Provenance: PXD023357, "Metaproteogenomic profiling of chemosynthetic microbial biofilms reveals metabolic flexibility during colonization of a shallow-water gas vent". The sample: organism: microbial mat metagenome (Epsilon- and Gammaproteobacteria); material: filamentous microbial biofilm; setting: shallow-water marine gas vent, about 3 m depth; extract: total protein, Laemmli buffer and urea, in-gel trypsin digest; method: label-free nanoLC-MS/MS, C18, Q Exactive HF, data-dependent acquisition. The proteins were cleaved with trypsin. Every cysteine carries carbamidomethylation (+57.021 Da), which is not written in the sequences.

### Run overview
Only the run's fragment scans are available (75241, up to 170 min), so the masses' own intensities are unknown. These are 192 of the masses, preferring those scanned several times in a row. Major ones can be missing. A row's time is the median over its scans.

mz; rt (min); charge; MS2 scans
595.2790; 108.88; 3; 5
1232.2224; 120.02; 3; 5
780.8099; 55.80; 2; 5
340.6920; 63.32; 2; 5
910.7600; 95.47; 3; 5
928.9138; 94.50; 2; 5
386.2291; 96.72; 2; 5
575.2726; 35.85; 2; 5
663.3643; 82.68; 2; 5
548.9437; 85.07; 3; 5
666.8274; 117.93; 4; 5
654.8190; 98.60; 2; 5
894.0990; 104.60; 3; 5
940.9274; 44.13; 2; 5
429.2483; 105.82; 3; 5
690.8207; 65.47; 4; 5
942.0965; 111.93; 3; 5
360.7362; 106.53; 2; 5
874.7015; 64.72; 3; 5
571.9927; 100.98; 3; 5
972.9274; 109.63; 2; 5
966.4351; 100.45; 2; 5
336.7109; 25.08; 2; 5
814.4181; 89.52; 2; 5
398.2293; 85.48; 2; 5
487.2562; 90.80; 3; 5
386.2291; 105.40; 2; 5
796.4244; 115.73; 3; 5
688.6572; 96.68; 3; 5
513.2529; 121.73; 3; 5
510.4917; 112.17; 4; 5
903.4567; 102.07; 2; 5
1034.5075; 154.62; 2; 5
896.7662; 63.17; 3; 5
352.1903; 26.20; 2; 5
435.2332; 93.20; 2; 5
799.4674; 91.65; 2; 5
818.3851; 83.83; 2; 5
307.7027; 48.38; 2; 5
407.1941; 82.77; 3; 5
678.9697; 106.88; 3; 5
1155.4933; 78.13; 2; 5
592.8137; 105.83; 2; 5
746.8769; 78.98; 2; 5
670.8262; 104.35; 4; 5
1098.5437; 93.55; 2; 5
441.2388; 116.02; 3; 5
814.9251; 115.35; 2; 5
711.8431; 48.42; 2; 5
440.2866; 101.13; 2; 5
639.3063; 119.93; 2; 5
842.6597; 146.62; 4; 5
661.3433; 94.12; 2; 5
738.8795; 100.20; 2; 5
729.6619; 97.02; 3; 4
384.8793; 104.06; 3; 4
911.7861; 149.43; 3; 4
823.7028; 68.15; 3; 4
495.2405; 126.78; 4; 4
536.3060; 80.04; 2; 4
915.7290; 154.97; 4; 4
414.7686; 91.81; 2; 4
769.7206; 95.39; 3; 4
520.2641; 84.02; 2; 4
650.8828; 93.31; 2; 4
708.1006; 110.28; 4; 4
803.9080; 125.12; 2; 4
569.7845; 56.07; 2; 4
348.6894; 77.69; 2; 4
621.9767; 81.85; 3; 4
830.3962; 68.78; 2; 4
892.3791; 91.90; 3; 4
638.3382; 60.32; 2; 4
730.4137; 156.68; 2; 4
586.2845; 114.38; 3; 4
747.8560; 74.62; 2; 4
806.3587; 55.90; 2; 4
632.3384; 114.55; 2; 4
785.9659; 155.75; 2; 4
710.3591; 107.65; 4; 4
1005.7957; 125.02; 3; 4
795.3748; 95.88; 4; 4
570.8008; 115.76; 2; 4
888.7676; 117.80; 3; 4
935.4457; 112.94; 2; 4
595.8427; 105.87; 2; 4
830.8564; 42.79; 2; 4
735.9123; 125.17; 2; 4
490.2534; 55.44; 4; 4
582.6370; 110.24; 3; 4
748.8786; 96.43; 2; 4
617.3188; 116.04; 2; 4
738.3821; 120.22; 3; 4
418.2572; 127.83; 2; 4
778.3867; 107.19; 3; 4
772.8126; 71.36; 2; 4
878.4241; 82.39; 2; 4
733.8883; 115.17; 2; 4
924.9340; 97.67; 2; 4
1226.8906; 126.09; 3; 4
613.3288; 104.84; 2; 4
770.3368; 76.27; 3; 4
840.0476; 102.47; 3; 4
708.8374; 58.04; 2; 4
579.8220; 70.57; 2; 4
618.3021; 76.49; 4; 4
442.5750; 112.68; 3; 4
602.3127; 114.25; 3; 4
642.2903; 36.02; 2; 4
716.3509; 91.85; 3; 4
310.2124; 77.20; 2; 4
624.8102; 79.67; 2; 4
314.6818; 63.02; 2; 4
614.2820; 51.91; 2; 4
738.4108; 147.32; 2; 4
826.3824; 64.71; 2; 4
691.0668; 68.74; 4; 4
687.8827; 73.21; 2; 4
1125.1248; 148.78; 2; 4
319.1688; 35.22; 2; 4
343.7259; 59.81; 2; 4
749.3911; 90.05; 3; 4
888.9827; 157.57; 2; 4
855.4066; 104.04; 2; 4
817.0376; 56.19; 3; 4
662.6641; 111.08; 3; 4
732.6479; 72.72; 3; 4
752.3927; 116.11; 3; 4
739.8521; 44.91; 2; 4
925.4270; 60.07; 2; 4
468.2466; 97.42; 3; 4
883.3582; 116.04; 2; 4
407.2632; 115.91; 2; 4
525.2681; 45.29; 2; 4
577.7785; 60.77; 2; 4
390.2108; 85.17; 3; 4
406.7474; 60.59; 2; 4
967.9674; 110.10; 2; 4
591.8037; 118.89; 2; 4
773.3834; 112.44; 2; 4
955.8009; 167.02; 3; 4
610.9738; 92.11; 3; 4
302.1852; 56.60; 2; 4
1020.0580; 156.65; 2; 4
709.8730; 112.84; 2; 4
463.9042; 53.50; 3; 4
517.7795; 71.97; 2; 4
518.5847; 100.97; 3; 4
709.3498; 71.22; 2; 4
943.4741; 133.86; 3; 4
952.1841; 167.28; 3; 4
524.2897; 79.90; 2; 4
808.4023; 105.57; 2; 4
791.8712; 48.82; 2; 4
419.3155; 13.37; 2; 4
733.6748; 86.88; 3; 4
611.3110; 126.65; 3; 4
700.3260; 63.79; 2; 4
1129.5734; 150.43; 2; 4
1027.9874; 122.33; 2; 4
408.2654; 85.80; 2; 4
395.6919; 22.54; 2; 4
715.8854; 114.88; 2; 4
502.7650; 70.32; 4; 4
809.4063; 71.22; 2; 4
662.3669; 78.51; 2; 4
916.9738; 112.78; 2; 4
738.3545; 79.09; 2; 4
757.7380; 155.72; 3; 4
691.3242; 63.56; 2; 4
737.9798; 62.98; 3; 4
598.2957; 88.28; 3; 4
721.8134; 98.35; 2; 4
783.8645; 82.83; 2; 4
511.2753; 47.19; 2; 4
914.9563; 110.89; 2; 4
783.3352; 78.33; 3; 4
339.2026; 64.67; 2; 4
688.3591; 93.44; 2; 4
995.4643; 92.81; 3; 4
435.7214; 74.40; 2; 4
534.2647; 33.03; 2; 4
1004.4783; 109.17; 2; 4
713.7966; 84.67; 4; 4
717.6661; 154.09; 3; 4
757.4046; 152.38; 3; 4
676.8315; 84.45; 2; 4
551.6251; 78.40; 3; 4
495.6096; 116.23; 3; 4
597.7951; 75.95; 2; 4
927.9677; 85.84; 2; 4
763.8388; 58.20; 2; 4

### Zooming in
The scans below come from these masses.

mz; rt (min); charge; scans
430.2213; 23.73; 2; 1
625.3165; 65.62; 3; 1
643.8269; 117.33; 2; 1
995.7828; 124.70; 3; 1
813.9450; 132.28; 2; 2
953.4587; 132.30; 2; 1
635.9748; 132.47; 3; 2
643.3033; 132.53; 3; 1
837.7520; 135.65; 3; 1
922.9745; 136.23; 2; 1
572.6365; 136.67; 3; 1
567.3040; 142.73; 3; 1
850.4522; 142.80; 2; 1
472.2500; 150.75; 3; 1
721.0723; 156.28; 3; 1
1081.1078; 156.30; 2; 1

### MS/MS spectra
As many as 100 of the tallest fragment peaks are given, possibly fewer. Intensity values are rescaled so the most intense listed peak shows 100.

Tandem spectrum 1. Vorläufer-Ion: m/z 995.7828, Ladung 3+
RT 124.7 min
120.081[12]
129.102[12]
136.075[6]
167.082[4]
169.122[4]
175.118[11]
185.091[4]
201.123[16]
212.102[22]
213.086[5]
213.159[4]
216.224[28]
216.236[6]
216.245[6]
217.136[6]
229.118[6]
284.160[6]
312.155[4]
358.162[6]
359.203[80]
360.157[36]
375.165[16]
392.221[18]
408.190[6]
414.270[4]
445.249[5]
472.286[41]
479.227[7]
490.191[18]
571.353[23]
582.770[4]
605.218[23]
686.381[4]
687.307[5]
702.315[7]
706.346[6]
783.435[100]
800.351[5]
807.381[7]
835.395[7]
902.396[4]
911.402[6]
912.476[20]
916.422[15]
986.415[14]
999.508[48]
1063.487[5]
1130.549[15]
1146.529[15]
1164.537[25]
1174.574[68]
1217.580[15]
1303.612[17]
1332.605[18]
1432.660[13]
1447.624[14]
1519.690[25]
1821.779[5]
Peptide matches: {"DLEKDTVDFTPNYDDSMSEPDVLPSR": "99%"}
Fragment assignments:
120.081,imm(F)
136.075,imm(Y)
167.082,internal-PS-18
175.118,y1
185.091,internal-PS
201.123,a2
212.102,internal-PN
213.086,internal-PD
213.159,internal-VL
229.118,b2
312.155,internal-PDV
358.162,b3
359.203,y3
375.165,internal-PNY
392.221,y7^2+
472.286,y4
490.191,internal-PNYD
571.353,y5
582.770,b10^2+
605.218,internal-PNYDD
686.381,y6
783.435,y7
902.396,y16-18^2+
911.402,y16^2+
912.476,y8
916.422,b8
999.508,y9
1063.487,b9
1130.549,y10
1146.529,b10-18
1164.537,b10
1217.580,y11
1332.605,y12
1447.624,y13
1821.779,y16

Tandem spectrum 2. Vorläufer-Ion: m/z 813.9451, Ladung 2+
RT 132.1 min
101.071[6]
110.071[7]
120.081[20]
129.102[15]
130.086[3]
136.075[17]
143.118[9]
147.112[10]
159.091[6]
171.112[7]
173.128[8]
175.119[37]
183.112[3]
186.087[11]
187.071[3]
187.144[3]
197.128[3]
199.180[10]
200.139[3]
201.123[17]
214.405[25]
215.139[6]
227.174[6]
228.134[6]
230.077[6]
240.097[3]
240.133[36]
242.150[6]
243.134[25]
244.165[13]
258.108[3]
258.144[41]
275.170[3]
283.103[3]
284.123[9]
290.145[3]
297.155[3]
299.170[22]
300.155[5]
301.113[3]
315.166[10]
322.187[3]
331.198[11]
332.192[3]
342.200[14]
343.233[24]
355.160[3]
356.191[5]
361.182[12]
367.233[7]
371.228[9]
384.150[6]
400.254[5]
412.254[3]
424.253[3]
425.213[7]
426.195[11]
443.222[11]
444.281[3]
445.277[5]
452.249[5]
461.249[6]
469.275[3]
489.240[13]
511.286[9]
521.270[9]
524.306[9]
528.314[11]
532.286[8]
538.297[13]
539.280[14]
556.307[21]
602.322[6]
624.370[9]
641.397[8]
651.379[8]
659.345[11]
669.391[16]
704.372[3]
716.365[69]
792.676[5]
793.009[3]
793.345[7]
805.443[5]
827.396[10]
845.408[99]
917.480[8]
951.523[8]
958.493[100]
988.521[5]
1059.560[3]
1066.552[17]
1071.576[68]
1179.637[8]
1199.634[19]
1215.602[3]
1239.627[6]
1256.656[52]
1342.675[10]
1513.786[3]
Peptide matches: no reliable match

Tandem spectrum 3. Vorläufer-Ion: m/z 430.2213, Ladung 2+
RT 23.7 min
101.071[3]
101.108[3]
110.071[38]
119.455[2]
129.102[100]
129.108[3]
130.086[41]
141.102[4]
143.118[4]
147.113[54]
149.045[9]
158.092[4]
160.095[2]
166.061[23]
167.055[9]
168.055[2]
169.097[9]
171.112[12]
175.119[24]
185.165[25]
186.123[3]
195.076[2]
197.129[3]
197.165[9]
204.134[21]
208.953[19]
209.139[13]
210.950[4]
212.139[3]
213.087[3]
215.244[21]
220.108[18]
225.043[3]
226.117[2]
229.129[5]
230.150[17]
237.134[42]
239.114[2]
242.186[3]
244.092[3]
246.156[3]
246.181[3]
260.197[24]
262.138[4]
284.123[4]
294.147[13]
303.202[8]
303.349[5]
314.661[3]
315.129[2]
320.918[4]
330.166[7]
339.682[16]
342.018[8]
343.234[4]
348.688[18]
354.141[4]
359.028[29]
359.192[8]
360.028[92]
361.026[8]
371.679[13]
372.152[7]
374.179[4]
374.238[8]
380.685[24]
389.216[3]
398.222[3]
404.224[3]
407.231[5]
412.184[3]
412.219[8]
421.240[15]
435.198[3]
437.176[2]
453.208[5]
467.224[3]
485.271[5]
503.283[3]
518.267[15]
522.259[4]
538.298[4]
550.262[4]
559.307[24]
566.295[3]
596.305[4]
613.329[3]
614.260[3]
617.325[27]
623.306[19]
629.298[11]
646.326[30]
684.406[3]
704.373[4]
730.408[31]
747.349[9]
Peptide matches: {"VHTDIM[+15.9949]K": "95%"}
Fragment assignments:
101.108,imm(K)
110.071,imm(H)
129.102,y1-18
130.086,y1-17
147.113,y1
209.139,a2
230.150,y2-64
237.134,b2
294.147,y2
330.166,internal-TDI
343.234,y3-64
348.688,y6-64^2+
354.141,internal-HTD
371.679,y6-18^2+
380.685,y6^2+
398.222,precursor-64^2+
407.231,y3
435.198,b4-18
453.208,b4
467.224,internal-HTDI
522.259,y4
538.298,a5
559.307,y5-64
566.295,b5
623.306,y5

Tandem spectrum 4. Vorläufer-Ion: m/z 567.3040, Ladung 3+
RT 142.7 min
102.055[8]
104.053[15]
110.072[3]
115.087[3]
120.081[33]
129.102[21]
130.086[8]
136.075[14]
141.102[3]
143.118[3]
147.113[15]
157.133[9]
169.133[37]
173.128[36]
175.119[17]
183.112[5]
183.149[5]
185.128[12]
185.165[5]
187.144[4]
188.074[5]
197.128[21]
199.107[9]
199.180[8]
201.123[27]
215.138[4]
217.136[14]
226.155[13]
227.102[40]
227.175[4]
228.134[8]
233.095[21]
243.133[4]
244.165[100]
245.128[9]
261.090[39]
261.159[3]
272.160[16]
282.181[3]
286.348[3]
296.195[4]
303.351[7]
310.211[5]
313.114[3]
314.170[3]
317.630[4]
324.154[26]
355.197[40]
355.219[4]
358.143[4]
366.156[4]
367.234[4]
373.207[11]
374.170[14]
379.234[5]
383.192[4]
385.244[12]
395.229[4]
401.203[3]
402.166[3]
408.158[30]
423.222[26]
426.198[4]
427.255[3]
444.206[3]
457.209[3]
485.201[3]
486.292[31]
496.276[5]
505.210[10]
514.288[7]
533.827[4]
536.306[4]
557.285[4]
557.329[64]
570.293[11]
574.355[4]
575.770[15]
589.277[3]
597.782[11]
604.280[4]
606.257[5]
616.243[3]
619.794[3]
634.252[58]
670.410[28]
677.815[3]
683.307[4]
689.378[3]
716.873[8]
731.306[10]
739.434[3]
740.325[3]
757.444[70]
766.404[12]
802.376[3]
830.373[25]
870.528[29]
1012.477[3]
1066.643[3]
Peptide matches: {"MEFPEPVISIAIEPK": "99%"}
Fragment assignments:
102.055,imm(E)
104.053,imm(M)
120.081,imm(F)
129.102,y1-18
130.086,y1-17
147.113,y1
157.133,internal-IA-28
169.133,internal-PV-28
173.128,internal-IS-28
183.112,internal-IS-18
185.128,internal-IA
197.128,internal-PV
199.107,internal-PE-28
201.123,internal-IS
215.138,internal-IE-28
226.155,y2-18
227.102,internal-PE
233.095,a2
243.133,internal-IE
244.165,y2
245.128,internal-FP
261.090,b2
272.160,internal-SIA
310.211,internal-PVI
314.170,internal-AIE
324.154,internal-PEP
355.197,y3-18
373.207,y3
374.170,internal-EFP
385.244,internal-ISIA
408.158,b3
423.222,internal-PEPV
427.255,y8-17^2+
486.292,y4
505.210,b4
533.827,y10^2+
536.306,internal-PEPVI
557.329,y5
606.257,a5
616.243,b5-18
634.252,b5
670.410,y6
731.306,b6
739.434,y7-18
757.444,y7
802.376,a7
830.373,b7
870.528,y8
1012.477,b9-18
1066.643,y10

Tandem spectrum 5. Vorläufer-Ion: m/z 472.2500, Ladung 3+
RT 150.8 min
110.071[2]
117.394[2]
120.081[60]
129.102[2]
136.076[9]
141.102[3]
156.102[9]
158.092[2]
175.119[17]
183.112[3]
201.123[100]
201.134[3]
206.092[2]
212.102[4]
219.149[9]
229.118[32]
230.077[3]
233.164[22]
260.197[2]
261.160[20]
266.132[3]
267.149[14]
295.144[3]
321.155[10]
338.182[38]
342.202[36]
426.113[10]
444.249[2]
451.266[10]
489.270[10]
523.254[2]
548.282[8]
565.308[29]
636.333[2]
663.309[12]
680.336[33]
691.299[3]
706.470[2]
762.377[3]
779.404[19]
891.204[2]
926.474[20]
Peptide matches: {"DILFFVDNIYR": "99%"}
Fragment assignments:
120.081,imm(F)
136.076,imm(Y)
158.092,y1-17
175.119,y1
201.123,a2
229.118,b2
230.077,internal-DN
233.164,internal-LF-28
261.160,internal-LF
267.149,internal-FF-28
295.144,internal-FF
321.155,y2-17
338.182,y2
342.202,b3
451.266,y3
489.270,b4
548.282,y4-17
565.308,y4
636.333,b5
663.309,y5-17
680.336,y5
762.377,y6-17
779.404,y6
926.474,y7

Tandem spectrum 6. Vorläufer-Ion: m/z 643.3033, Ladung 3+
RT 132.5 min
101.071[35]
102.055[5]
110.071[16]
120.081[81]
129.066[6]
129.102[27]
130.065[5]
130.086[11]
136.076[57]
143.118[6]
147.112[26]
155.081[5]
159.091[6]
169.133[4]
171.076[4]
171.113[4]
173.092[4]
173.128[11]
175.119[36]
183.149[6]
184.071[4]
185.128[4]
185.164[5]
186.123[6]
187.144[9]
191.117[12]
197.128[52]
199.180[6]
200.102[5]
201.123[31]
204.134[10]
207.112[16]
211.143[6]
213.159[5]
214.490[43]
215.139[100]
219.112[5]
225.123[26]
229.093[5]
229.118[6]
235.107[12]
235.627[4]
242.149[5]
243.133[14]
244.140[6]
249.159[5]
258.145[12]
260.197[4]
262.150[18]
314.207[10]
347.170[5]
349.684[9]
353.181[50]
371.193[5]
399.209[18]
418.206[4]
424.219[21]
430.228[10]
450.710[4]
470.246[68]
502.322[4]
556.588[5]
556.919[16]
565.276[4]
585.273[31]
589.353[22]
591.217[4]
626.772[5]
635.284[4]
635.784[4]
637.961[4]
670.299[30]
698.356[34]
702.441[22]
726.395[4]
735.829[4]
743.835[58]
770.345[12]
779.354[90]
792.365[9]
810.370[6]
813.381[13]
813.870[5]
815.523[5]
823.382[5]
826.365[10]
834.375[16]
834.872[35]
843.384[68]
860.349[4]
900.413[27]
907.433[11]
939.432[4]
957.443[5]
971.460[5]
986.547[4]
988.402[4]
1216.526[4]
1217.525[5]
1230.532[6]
Peptide matches: no peptide assigned

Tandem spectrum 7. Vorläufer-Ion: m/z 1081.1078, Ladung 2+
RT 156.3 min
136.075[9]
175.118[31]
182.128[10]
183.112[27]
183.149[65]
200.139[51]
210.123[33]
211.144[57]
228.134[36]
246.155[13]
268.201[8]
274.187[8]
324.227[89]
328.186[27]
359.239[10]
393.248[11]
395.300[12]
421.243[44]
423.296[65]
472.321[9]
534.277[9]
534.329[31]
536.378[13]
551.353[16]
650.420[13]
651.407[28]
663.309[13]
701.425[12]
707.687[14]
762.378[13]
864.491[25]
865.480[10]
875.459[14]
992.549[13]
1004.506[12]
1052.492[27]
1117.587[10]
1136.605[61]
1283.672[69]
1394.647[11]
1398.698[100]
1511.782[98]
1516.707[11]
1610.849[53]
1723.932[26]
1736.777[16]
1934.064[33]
Peptide matches: {"QVPILVLDFGSQYTQLIAR": "99%"}
Fragment assignments:
136.075,imm(Y)
175.118,y1
183.149,internal-PI-28
200.139,a2
210.123,b2-18
211.144,internal-PI
228.134,b2
246.155,y2
324.227,internal-PIL
328.186,internal-VLD
359.239,y3
421.243,b4-17
423.296,internal-VPIL
472.321,y4
534.329,b5-17
536.378,internal-PILVL
551.353,b5
650.420,b6
651.407,internal-PILVLD
701.425,y6
864.491,y7
992.549,y8
1136.605,y10
1283.672,y11
1398.698,y12
1511.782,y13
1610.849,y14
1723.932,y15
1934.064,y17

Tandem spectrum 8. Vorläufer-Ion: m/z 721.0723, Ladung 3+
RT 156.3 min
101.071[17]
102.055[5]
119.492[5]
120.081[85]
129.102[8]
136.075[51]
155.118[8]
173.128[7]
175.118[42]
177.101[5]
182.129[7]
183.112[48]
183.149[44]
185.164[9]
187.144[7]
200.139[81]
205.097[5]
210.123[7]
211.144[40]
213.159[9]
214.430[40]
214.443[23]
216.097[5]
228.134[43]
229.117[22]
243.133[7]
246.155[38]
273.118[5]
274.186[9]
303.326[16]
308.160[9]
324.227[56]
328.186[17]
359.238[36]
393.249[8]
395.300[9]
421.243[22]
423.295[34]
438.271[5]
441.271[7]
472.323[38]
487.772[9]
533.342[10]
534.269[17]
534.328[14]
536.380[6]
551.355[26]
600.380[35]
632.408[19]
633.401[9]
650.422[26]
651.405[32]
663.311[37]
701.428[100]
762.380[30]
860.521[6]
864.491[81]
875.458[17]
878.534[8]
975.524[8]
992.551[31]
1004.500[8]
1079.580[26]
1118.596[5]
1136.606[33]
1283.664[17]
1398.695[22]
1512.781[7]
The same neutral mass as scan 7, at another charge and at about the same time. The peaks in common include scan 7's y3, y4, y6, y7, y8, y10, y11 and y12.
Peptide matches: {"QVPILVLDFGSQYTQLIAR": "99%"}
Fragment assignments:
101.071,a1
120.081,imm(F)
136.075,imm(Y)
175.118,y1
177.101,internal-FG-28
183.149,internal-PI-28
185.164,internal-LV-28
200.139,a2
205.097,internal-FG
210.123,b2-18
211.144,internal-PI
213.159,internal-LV
216.097,internal-SQ
228.134,b2
229.117,internal-LD
246.155,y2
273.118,internal-GSQ
308.160,b3-17
324.227,internal-PIL
328.186,internal-VLD
359.238,y3
421.243,b4-17
423.295,internal-VPIL
438.271,b4
441.271,internal-LVLD
472.323,y4
487.772,y8-18^2+
533.342,b5-18
534.328,b5-17
536.380,internal-PILVL
551.355,b5
600.380,y5
632.408,b6-18
633.401,b6-17
650.422,b6
651.405,internal-PILVLD
701.428,y6
860.521,b8-18
864.491,y7
878.534,b8
975.524,y8-17
992.551,y8
1079.580,y9
1118.596,y10-18
1136.606,y10
1283.664,y11
1398.695,y12

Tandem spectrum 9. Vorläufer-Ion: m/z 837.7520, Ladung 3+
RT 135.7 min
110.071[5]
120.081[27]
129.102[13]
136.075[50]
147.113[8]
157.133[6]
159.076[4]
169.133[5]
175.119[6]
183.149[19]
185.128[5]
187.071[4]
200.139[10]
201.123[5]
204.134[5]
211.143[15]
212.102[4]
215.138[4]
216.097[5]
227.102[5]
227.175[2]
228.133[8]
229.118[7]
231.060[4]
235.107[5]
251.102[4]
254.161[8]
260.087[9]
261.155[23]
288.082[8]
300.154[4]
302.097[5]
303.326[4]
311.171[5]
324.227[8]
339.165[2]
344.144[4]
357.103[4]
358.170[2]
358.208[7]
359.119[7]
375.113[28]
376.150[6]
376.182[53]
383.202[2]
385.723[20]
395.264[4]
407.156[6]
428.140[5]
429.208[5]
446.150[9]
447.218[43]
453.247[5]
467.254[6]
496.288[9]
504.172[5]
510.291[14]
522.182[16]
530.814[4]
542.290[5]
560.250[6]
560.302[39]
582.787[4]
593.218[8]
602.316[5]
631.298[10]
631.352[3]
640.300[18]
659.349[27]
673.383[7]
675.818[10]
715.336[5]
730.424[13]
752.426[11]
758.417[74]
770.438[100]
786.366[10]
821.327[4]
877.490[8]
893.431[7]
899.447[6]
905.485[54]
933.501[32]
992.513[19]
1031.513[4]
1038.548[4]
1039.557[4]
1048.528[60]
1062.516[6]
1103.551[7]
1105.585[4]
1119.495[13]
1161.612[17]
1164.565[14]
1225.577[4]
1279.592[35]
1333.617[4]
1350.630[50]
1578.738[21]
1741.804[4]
Peptide matches: none found

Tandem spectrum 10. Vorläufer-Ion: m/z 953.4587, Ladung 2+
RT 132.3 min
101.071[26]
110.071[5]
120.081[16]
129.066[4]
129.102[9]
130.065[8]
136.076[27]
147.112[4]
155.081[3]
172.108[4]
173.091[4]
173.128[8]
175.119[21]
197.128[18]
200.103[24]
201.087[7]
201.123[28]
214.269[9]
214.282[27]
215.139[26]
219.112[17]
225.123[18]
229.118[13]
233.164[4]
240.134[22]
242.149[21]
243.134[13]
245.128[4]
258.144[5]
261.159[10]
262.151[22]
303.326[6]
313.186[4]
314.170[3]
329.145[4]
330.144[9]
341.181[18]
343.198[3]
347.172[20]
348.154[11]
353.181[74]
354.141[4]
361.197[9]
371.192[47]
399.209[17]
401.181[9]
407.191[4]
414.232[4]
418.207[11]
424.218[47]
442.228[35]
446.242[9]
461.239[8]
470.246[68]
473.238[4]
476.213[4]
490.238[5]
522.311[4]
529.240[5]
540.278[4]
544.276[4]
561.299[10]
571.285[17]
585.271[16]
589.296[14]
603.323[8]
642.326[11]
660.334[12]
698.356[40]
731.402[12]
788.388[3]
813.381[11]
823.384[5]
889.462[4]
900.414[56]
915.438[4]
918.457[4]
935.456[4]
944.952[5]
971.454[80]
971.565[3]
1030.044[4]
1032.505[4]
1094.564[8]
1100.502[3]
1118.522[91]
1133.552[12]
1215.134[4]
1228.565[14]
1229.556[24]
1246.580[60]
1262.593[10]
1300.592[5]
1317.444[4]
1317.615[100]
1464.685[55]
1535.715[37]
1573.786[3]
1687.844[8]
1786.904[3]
Peptide matches: {"ELQAFAQFASDLDAHSR": "99%"}
Fragment assignments:
101.071,imm(Q)
110.071,imm(H)
120.081,imm(F)
172.108,internal-QA-28
175.119,y1
200.103,internal-QA
201.123,internal-DL-28
215.139,a2
219.112,internal-AF
225.123,b2-18
229.118,internal-DL
242.149,internal-LQ
243.134,b2
262.151,y2
313.186,internal-LQA
343.198,a3
347.172,internal-QAF
353.181,b3-18
371.192,b3
399.209,y3
414.232,a4
418.207,internal-QAFA
424.218,b4-18
442.228,b4
470.246,y4
561.299,a5
571.285,b5-18
585.271,y5
589.296,b5
642.326,b6-18
660.334,b6
698.356,y6
788.388,b7
813.381,y7
823.384,y15-18^2+
900.414,y8
935.456,b8
944.952,precursor-17^2+
971.454,y9
1100.502,y10-18
1118.522,y10
1228.565,y11-18
1229.556,y11-17
1246.580,y11
1300.592,y12-17
1317.615,y12
1464.685,y13
1535.715,y14

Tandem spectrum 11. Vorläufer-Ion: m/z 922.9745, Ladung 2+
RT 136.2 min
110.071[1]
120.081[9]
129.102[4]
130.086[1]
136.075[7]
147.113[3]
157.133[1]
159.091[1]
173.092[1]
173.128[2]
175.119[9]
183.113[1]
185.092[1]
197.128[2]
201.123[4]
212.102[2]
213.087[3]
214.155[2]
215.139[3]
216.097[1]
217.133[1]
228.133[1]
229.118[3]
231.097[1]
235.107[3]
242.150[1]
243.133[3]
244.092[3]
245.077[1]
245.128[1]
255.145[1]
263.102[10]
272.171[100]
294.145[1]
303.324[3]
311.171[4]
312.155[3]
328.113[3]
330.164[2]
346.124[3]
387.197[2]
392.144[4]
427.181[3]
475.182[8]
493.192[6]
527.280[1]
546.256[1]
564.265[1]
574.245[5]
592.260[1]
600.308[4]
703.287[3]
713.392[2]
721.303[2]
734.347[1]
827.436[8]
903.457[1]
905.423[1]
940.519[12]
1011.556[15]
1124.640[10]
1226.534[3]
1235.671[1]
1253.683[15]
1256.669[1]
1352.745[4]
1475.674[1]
Peptide matches: {"FDETVEIALNLNVDPR": "99%"}
Fragment assignments:
120.081,imm(F)
173.128,internal-TV-28
175.119,y1
183.113,internal-TV-18
185.092,internal-DP-28
201.123,internal-TV
213.087,internal-DP
215.139,internal-EI-28
228.133,internal-LN
229.118,internal-VE
231.097,internal-ET
235.107,a2
243.133,internal-EI
245.077,internal-DE
255.145,y2-17
263.102,b2
272.171,y2
312.155,internal-VDP
328.113,internal-DET-18
330.164,internal-ETV
346.124,internal-DET
387.197,y3
392.144,b3
475.182,b4-18
493.192,b4
564.265,a5
574.245,b5-18
592.260,b5
600.308,y5
703.287,b6-18
713.392,y6
721.303,b6
827.436,y7
905.423,b8
940.519,y8
1011.556,y9
1124.640,y10
1235.671,y11-18
1253.683,y11
1352.745,y12

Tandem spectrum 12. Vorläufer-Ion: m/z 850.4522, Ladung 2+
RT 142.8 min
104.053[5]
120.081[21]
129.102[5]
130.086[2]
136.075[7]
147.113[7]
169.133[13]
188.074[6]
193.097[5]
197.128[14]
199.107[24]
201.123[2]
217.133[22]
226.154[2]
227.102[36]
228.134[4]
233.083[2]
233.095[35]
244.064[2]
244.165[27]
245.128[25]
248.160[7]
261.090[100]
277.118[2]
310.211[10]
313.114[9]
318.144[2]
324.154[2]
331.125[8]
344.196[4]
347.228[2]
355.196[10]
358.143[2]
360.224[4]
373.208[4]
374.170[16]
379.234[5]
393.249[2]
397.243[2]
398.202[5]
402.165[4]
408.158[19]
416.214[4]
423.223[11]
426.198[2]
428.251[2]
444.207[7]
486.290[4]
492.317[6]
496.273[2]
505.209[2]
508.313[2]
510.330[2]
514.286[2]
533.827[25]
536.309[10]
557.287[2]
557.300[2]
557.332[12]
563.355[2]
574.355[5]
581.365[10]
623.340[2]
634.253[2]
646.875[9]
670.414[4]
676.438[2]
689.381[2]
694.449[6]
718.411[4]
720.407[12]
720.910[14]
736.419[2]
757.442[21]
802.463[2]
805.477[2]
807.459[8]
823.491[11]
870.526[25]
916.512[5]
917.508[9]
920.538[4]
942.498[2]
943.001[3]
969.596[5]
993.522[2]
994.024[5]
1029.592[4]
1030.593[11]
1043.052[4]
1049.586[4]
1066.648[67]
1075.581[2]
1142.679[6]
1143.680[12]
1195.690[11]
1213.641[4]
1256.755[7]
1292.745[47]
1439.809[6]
Same neutral mass as scan 4, in a different charge state and at about the same time. Shared peaks include that scan's y3, y4, y5, y6, y7, y8, y10 and y10^2+.
Peptide matches: {"MEFPEPVISIAIEPK": "99%"}
Fragment assignments:
104.053,imm(M)
120.081,imm(F)
129.102,y1-18
130.086,y1-17
147.113,y1
169.133,internal-PV-28
197.128,internal-PV
199.107,internal-PE-28
201.123,internal-IS
217.133,internal-FP-28
226.154,y2-18
227.102,internal-PE
233.095,a2
244.165,y2
245.128,internal-FP
261.090,b2
277.118,internal-EF
310.211,internal-PVI
324.154,internal-PEP
355.196,y3-18
373.208,y3
374.170,internal-EFP
397.243,internal-PVIS
408.158,b3
423.223,internal-PEPV
486.290,y4
505.209,b4
510.330,internal-PVISI
533.827,y10^2+
536.309,internal-PEPVI
557.332,y5
581.365,internal-PVISIA
623.340,internal-PEPVIS
634.253,b5
646.875,y12^2+
670.414,y6
720.407,y13^2+
720.910,y13^2+ 13C
757.442,y7
870.526,y8
969.596,y9
1066.648,y10
1195.690,y11
1292.745,y12
1439.809,y13

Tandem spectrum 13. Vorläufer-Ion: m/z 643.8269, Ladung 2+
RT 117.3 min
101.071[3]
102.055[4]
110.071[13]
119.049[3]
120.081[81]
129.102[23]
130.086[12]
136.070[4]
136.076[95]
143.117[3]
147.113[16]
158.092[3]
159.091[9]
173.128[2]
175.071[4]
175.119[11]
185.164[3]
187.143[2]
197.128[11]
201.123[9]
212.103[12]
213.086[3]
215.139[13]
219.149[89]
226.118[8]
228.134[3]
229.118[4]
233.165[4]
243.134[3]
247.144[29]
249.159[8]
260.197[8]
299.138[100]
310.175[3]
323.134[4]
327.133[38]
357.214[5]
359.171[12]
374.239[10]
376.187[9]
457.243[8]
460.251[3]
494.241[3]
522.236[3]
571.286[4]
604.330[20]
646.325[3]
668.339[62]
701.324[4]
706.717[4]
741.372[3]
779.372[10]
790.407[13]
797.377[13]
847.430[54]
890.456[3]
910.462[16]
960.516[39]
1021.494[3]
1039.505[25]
Peptide matches: {"FVEIEPNFYK with an M+1 precursor": "99%"}
Fragment assignments:
102.055,imm(E)
120.081,imm(F)
129.102,y1-18
130.086,y1-17
136.076,imm(Y)
147.113,y1
201.123,internal-VE-28
212.103,internal-PN
215.139,internal-EI-28
219.149,a2
229.118,internal-VE
243.134,internal-EI
247.144,b2
310.175,y2
359.171,internal-PNF
376.187,b3
457.243,y3
522.236,internal-PNFY
571.286,y4
668.339,y5
779.372,y6-18
797.377,y6
910.462,y7
1021.494,y8-18
1039.505,y8

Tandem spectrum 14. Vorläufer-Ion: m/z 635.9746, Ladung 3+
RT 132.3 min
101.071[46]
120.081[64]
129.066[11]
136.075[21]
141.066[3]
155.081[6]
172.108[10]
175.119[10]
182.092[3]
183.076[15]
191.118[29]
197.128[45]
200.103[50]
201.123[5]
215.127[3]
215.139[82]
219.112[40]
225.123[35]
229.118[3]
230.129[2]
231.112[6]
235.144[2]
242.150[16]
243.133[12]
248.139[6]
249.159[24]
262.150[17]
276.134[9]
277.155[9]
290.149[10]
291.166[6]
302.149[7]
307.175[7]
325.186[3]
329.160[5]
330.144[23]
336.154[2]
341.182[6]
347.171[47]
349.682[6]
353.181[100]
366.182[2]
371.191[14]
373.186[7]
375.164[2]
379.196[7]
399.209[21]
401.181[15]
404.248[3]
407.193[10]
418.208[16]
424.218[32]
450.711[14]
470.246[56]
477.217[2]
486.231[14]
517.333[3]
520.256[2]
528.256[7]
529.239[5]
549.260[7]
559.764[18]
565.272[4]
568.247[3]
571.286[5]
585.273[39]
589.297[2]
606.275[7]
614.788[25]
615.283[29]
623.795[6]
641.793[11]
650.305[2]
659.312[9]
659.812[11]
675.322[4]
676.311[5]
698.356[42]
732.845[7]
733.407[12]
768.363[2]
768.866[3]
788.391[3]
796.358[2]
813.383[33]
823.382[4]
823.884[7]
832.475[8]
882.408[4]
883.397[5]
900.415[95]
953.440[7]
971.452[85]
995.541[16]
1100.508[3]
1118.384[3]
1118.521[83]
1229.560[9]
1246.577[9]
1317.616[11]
Same neutral mass as scan 10, in a different charge state and at about the same time. Recurring here: scan 10's y5, y6, y7, y8, y9, y10, y11 and y12.
Peptide matches: {"ELQAFAQFASDLDAHSR": "99%"}
Fragment assignments:
101.071,imm(Q)
120.081,imm(F)
172.108,internal-QA-28
175.119,y1
191.118,internal-AF-28
200.103,internal-QA
201.123,internal-DL-28
215.139,a2
219.112,internal-AF
225.123,b2-18
229.118,internal-DL
242.150,internal-LQ
243.133,b2
248.139,internal-QF-28
262.150,y2
276.134,internal-QF
290.149,internal-AFA
347.171,internal-QAF
349.682,y6^2+
353.181,b3-18
371.191,b3
399.209,y3
407.193,y7^2+
418.208,internal-QAFA
424.218,b4-18
450.711,y8^2+
470.246,y4
486.231,y9^2+
559.764,y10^2+
568.247,y5-17
571.286,b5-18
585.273,y5
589.297,b5
614.788,y11-18^2+
615.283,y11-17^2+
623.795,y11^2+
650.305,y12-18^2+
659.312,y12^2+
659.812,y12^2+ 13C
698.356,y6
732.845,y13^2+
768.363,y14^2+
768.866,y14^2+ 13C
788.391,b7
796.358,y7-17
813.383,y7
823.382,y15-18^2+
823.884,y15-17^2+
882.408,y8-18
900.415,y8
953.440,y9-18
971.452,y9
1100.508,y10-18
1118.521,y10
1229.560,y11-17
1246.577,y11
1317.616,y12

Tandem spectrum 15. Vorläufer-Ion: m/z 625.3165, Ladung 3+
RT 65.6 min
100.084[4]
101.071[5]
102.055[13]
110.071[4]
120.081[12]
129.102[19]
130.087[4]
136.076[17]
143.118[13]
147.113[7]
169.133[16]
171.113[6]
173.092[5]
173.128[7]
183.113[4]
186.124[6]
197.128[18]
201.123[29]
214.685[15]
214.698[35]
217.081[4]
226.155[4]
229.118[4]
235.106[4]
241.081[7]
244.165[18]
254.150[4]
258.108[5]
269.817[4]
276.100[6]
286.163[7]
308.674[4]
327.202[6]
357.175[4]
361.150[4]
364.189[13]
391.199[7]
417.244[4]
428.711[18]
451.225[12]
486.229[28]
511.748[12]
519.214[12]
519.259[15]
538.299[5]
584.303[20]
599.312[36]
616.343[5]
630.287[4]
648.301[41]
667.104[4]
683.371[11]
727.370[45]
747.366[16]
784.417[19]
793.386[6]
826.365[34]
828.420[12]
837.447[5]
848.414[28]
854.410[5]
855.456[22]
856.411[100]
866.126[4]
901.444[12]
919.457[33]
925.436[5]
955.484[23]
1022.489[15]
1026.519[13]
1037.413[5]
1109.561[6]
Peptide matches: {"VRDDIQEVATVEQM[+15.9949]PK": "99%"}
Fragment assignments:
101.071,imm(Q)
102.055,imm(E)
120.081,b2-17^2+
129.102,y1-18
130.087,y1-17
143.118,internal-VA-28
147.113,y1
171.113,internal-VA
173.092,internal-AT
173.128,internal-TV-28
183.113,internal-TV-18
201.123,internal-TV
226.155,y2-18
229.118,internal-DI
235.106,b4-17^2+
244.165,y2
258.108,internal-QE
276.100,internal-QM[+15.9949]
327.202,y3-64
357.175,internal-DIQ
364.189,b6^2+
391.199,y3
428.711,b7^2+
451.225,y8-18^2+
486.229,b4
519.259,y4
584.303,y5-64
599.312,b5
630.287,y5-18
648.301,y5
683.371,y6-64
727.370,b6
747.366,y6
784.417,y7-64
828.420,a7
848.414,y7
855.456,y8-64
856.411,b7
901.444,y8-18
919.457,y8
955.484,b8
1026.519,b9
1109.561,b10-18

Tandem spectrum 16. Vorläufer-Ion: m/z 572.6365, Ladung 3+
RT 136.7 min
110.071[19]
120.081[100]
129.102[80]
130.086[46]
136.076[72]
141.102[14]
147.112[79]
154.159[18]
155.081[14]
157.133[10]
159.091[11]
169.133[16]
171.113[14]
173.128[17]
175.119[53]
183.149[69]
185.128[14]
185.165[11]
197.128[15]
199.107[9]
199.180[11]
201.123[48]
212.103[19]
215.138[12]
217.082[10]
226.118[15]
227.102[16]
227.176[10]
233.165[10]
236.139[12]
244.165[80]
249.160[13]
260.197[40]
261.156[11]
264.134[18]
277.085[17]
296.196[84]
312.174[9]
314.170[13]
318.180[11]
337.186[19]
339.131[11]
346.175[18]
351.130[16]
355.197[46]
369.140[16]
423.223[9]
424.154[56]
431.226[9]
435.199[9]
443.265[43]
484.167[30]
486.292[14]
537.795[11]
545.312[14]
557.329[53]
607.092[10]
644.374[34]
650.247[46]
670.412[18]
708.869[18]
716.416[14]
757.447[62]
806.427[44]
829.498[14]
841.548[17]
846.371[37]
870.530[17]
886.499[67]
Compared with scan 4, the neutral mass is about 16.00 Da heavier. The peaks in common include scan 4's y1, y2, y4, y5, y6, y7 and y8. Moved by the same mass: that scan's b2 to 277.085, b3 to 424.154, b5 to 650.247, b7 to 846.371.
Peptide matches: {"M[+15.9949]EFPEPVISIAIEPK": "99%"}
Fragment assignments:
120.081,imm(F)
129.102,y1-18
130.086,y1-17
147.112,y1
244.165,y2
277.085,b2
314.170,internal-AIE
355.197,y3-18
423.223,internal-PEPV
424.154,b3
486.292,y4
557.329,y5
650.247,b5
670.412,y6
757.447,y7
846.371,b7
870.530,y8

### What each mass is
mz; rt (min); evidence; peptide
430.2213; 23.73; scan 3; VHTDIM[+15.9949]K
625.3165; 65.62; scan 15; VRDDIQEVATVEQM[+15.9949]PK
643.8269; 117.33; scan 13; FVEIEPNFYK with an M+1 precursor
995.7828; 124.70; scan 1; DLEKDTVDFTPNYDDSMSEPDVLPSR
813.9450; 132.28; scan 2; not assigned
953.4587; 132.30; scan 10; ELQAFAQFASDLDAHSR
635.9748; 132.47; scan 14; ELQAFAQFASDLDAHSR
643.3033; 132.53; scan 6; not assigned
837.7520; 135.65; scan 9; not assigned
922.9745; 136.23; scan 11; FDETVEIALNLNVDPR
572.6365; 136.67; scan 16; M[+15.9949]EFPEPVISIAIEPK
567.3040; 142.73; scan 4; MEFPEPVISIAIEPK
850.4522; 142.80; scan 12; MEFPEPVISIAIEPK
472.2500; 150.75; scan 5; DILFFVDNIYR
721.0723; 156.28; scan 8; QVPILVLDFGSQYTQLIAR
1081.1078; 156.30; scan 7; QVPILVLDFGSQYTQLIAR